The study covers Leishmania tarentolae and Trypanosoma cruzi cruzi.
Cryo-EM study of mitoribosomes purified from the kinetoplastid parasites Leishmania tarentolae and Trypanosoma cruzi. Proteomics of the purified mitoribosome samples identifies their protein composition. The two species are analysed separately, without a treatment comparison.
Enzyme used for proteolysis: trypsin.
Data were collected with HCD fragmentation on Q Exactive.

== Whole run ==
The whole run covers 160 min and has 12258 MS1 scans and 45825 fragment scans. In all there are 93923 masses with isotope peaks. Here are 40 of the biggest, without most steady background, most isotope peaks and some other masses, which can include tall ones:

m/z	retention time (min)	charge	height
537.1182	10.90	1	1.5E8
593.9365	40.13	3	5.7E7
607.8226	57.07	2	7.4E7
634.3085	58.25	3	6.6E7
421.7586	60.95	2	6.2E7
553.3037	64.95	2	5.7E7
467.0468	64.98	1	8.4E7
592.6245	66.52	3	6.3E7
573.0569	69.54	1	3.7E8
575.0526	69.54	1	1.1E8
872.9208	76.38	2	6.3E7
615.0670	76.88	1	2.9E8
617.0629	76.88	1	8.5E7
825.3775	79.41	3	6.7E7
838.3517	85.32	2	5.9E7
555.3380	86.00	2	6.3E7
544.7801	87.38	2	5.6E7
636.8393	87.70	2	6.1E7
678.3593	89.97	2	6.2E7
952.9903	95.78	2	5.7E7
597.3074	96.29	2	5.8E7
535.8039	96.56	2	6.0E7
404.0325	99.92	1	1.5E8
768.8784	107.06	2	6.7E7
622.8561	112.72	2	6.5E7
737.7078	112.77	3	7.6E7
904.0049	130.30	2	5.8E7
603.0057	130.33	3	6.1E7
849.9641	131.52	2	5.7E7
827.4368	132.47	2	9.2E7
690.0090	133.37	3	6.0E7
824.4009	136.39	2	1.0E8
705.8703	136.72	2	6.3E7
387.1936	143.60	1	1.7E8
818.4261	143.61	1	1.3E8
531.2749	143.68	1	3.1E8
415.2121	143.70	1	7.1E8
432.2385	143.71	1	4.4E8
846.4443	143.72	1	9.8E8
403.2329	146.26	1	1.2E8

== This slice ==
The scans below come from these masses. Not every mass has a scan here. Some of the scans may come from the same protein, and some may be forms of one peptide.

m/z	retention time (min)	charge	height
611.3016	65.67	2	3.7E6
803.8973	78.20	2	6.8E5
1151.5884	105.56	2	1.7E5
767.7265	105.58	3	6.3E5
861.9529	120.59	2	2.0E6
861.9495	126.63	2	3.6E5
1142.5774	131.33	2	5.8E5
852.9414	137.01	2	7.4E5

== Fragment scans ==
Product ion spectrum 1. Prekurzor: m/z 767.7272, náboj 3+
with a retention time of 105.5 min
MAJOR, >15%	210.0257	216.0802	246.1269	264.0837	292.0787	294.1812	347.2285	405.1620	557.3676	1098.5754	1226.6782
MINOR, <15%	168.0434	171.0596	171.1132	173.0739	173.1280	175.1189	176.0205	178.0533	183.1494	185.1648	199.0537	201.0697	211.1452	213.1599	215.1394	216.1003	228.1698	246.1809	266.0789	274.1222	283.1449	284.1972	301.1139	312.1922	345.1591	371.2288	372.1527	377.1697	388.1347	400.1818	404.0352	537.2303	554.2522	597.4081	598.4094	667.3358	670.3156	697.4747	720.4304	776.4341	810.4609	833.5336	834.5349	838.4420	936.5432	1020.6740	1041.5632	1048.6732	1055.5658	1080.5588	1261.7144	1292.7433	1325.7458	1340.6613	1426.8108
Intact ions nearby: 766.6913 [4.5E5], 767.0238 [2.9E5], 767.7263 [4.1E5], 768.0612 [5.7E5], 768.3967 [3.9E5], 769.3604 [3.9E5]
Best hit: C[Carbamidomethyl]MLVANDATVKGGTYYPITVK
P(correct): 99%
Marked peaks: 171.1132 int. VA | 183.1494 int. PI-CO | 185.1648 int. LV-CO | 211.1452 int. PI | 213.1599 int. LV | 215.1394 int. IT | 228.1698 y2-H2O | 246.1809 y2 | 264.0837 a2 | 284.1972 int. LVA | 292.0787 b2 | 294.1812 int. PIT-H2O | 301.1139 int. AND | 312.1922 int. PIT | 347.2285 y3 | 372.1527 int. ANDA | 377.1697 a3 | 400.1818 int. VAND | 405.1620 b3 | 557.3676 y5 | 720.4304 y6 | 1041.5632 y9 | 1098.5754 y10 | 1226.6782 y11 | 1325.7458 y12

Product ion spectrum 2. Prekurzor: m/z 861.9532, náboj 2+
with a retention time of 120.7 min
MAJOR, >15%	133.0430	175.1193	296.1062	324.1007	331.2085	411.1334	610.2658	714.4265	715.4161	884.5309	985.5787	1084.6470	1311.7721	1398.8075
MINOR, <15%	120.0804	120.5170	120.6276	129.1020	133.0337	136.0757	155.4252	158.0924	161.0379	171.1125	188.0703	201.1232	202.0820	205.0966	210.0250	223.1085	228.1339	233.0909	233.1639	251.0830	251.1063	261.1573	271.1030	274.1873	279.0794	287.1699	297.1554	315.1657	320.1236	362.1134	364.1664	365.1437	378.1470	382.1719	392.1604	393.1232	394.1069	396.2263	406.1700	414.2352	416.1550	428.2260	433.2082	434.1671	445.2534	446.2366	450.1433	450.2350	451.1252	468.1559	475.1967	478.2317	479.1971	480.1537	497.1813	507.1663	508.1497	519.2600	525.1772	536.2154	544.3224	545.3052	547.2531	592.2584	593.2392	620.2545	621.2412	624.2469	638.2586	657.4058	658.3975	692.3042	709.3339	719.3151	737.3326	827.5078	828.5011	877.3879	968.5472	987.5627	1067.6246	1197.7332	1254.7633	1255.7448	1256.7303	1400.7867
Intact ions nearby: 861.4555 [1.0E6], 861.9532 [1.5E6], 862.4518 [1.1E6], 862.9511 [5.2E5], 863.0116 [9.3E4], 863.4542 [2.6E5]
Best hit: C[Carbamidomethyl]YSGGIVTGIGLVNGVR via the M+1 peak
P(correct): 99%
Marked peaks: 133.0430 a1 | 136.0757 Y immonium | 158.0924 y1-NH3 | 171.1125 int. GI | 175.1193 y1 | 201.1232 int. VT | 202.0820 int. SGG | 228.1339 int. GGI | 274.1873 y2 | 296.1062 a2 | 315.1657 int. SGGI | 324.1007 b2 | 331.2085 y3 | 365.1437 int. YSGG | 393.1232 b3-H2O | 411.1334 b3 | 428.2260 y4-NH3 | 445.2534 y4 | 450.1433 b4-H2O | 468.1559 b4 | 497.1813 a5 | 507.1663 b5-H2O | 525.1772 b5 | 544.3224 y5 | 610.2658 a6 | 620.2545 b6-H2O | 638.2586 b6 | 657.4058 y6 | 709.3339 a7 | 714.4265 y7 | 719.3151 b7-H2O | 737.3326 b7 | 827.5078 y8 | 877.3879 b9-H2O | 884.5309 y9 | 968.5472 y10-NH3 | 985.5787 y10 | 1067.6246 y11-NH3 | 1084.6470 y11 | 1197.7332 y12 | 1254.7633 y13 | 1311.7721 y14 | 1398.8075 y15

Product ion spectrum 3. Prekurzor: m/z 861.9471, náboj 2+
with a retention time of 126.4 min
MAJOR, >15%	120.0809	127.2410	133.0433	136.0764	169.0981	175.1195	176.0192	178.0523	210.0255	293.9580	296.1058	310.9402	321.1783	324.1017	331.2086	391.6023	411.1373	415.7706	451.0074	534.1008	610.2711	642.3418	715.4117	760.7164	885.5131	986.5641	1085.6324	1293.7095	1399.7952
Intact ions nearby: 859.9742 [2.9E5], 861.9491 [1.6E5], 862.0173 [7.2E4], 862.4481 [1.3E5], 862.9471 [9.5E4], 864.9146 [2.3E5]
Best hit: C[Carbamidomethyl]YSGGIVTGIGLVN[Deamidated]GVR
P(correct): 98%
Marked peaks: 133.0433 a1 | 136.0764 Y immonium | 175.1195 y1 | 296.1058 a2 | 324.1017 b2 | 331.2086 y3 | 411.1373 b3 | 715.4117 y7 | 885.5131 y9 | 986.5641 y10 | 1085.6324 y11 | 1399.7952 y15

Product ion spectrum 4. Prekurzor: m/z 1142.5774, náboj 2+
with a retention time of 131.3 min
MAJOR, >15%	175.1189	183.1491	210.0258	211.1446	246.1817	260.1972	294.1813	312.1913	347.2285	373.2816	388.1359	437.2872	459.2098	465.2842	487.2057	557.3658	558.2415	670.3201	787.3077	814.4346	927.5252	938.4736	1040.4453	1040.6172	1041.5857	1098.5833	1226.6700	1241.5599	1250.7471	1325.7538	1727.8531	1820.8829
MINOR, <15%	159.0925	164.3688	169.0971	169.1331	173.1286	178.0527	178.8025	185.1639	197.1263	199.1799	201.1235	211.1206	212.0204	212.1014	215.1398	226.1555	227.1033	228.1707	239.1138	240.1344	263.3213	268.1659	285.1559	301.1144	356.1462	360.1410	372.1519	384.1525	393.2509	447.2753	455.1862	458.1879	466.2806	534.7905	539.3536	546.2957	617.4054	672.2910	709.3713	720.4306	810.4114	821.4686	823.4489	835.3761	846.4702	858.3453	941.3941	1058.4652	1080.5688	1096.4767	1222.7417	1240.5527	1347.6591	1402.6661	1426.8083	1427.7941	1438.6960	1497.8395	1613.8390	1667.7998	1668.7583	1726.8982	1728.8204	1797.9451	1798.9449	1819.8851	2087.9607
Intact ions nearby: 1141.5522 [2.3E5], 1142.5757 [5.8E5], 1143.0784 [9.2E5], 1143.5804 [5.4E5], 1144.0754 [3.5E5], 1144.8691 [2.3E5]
Compared with scan 1, the neutral mass is about 17.02 Da lighter. Recurring here: scan 1's y2, y3, y5, y6, y10, y11 and y12. Shifted by that mass: that scan's b3 to 388.1359.
Best hit: C[Pyro-carbamidomethyl]MLVANDATVKGGTYYPITVK
P(correct): 70%
Marked peaks: 173.1286 int. TV-CO | 183.1491 int. PI-CO | 201.1235 int. TV | 211.1446 int. PI | 215.1398 int. IT | 228.1707 y2-H2O | 246.1817 y2 | 285.1559 int. VAN | 294.1813 int. PIT-H2O | 301.1144 int. AND | 312.1913 int. PIT | 347.2285 y3 | 360.1410 a3 | 372.1519 int. ANDA | 388.1359 b3 | 459.2098 a4 | 487.2057 b4 | 539.3536 y5-H2O | 557.3658 y5 | 558.2415 b5 | 672.2910 b6 | 720.4306 y6 | 787.3077 b7 | 858.3453 b8 | 941.3941 b9-H2O | 1040.4453 b10-H2O | 1058.4652 b10 | 1080.5688 y10-H2O | 1098.5833 y10 | 1226.6700 y11 | 1325.7538 y12 | 1426.8083 y13 | 1497.8395 y14 | 1726.8982 y16 | 1797.9451 y17 | 1798.9449 y17 isotope

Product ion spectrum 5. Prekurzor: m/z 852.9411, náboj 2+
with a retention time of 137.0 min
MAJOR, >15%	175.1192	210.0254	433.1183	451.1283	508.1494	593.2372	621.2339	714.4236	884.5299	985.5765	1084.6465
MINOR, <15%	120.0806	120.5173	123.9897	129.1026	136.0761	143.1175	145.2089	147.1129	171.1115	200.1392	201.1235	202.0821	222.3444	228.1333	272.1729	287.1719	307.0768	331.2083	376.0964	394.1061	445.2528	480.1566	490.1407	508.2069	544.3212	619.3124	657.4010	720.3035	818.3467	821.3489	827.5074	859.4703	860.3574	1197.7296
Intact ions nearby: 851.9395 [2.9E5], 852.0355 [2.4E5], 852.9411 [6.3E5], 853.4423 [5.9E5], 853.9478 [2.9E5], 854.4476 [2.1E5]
Best hit: C[Pyro-carbamidomethyl]YSGGIVTGIGLVNGVR
P(correct): 75%
Marked peaks: 136.0761 Y immonium | 143.1175 int. GI-CO | 171.1115 int. GI | 175.1192 y1 | 201.1235 int. VT | 202.0821 int. SGG | 228.1333 int. GGI | 307.0768 b2 | 331.2083 y3 | 376.0964 b3-H2O | 394.1061 b3 | 433.1183 b4-H2O | 445.2528 y4 | 451.1283 b4 | 480.1566 a5 | 490.1407 b5-H2O | 508.1494 b5 | 544.3212 y5 | 593.2372 a6 | 621.2339 b6 | 657.4010 y6 | 714.4236 y7 | 720.3035 b7 | 821.3489 b8 | 827.5074 y8 | 860.3574 b9-H2O | 884.5299 y9 | 985.5765 y10 | 1084.6465 y11 | 1197.7296 y12

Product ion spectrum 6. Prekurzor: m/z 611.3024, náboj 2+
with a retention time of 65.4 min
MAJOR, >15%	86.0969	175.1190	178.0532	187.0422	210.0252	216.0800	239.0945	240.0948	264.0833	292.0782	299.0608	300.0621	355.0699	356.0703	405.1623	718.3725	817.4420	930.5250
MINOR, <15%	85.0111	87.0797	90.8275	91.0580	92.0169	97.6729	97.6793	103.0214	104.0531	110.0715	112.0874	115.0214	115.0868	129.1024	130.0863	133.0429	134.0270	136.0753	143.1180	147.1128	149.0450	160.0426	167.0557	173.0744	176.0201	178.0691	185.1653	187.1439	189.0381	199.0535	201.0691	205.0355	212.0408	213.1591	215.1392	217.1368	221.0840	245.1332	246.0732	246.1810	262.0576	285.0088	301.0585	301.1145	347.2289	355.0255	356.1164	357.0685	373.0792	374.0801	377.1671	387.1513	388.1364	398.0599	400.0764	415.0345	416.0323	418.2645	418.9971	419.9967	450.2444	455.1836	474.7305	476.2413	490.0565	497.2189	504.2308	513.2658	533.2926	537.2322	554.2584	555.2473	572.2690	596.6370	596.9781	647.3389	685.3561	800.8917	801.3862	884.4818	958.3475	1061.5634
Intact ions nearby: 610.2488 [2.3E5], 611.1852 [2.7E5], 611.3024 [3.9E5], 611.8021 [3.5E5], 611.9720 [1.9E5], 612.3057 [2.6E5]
Relative to scan 1, the neutral mass is about 1079.57 Da lighter. The peaks in common include scan 1's b2, b3, y2 and y3. Moved by the same mass: scan 1's y11 to 147.1128 (y1 here).
Best hit: C[Carbamidomethyl]MLVANDATVK
P(correct): 99%
Marked peaks: 86.0969 L/I immonium | 104.0531 M immonium | 129.1024 y1-H2O | 130.0863 y1-NH3 | 133.0429 a1 | 147.1128 y1 | 246.1810 y2 | 264.0833 a2 | 292.0782 b2 | 301.1145 int. AND | 347.2289 y3 | 377.1671 a3 | 387.1513 b3-H2O | 405.1623 b3 | 418.2645 y4 | 504.2308 b4 | 533.2926 y5 | 647.3389 y6 | 718.3725 y7 | 817.4420 y8 | 930.5250 y9 | 1061.5634 y10

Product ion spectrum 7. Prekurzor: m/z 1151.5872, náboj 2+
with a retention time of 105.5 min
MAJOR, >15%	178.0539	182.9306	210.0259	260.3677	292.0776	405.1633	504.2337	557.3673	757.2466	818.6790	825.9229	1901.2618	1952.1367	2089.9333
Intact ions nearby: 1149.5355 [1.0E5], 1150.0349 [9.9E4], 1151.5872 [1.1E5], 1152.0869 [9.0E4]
Best hit: C[Carbamidomethyl]MLVANDATVKGGTYYPITVK via the M+1 peak
P(correct): 60%
Marked peaks: 292.0776 b2 | 405.1633 b3 | 504.2337 b4 | 557.3673 y5

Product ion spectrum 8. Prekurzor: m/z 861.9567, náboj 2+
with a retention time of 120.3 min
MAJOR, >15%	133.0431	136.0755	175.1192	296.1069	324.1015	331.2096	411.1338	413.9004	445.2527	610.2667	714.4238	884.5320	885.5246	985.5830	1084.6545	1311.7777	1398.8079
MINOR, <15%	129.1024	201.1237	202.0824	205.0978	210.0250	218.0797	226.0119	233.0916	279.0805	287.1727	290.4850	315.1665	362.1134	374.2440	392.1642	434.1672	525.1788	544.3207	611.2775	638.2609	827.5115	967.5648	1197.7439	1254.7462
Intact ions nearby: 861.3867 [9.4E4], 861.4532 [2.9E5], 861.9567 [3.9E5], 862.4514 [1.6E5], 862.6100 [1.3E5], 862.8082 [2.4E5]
Best hit: C[Carbamidomethyl]YSGGIVTGIGLVNGVR via the M+1 peak
P(correct): 99%
Marked peaks: 133.0431 a1 | 136.0755 Y immonium | 175.1192 y1 | 201.1237 int. VT | 202.0824 int. SGG | 296.1069 a2 | 315.1665 int. SGGI | 324.1015 b2 | 331.2096 y3 | 411.1338 b3 | 445.2527 y4 | 525.1788 b5 | 544.3207 y5 | 610.2667 a6 | 638.2609 b6 | 714.4238 y7 | 827.5115 y8 | 884.5320 y9 | 967.5648 y10-H2O | 985.5830 y10 | 1084.6545 y11 | 1197.7439 y12 | 1254.7462 y13 | 1311.7777 y14 | 1398.8079 y15

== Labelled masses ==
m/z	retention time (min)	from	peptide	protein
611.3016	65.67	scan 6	C[Carbamidomethyl]MLVANDATVK	3-methylcrotonoyl-coA carboxylase beta subunit, putative (A0A640KGP9)
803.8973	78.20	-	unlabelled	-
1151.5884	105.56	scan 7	C[Carbamidomethyl]MLVANDATVKGGTYYPITVK via the M+1 peak (uncertain)	3-methylcrotonoyl-coA carboxylase beta subunit, putative (A0A640KGP9), if the peptide is right
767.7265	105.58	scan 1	C[Carbamidomethyl]MLVANDATVKGGTYYPITVK	3-methylcrotonoyl-coA carboxylase beta subunit, putative (A0A640KGP9)
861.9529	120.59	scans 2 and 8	C[Carbamidomethyl]YSGGIVTGIGLVNGVR via the M+1 peak	3-methylcrotonoyl-coA carboxylase beta subunit, putative (A0A640KGP9)
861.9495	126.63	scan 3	C[Carbamidomethyl]YSGGIVTGIGLVN[Deamidated]GVR	3-methylcrotonoyl-coA carboxylase beta subunit, putative (A0A640KGP9)
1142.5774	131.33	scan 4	C[Pyro-carbamidomethyl]MLVANDATVKGGTYYPITVK (uncertain)	3-methylcrotonoyl-coA carboxylase beta subunit, putative (A0A640KGP9), if the peptide is right
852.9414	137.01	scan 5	C[Pyro-carbamidomethyl]YSGGIVTGIGLVNGVR (uncertain)	3-methylcrotonoyl-coA carboxylase beta subunit, putative (A0A640KGP9), if the peptide is right

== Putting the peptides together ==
- Scans 1, 2, 3, 6 and 8: 3 peptides of 3-methylcrotonoyl-coA carboxylase beta subunit, putative (LtaPh_1106200, A0A640KGP9). These scans cover residues 261-298 of its 329 residues. Scans 4, 5 and 7 may belong here too.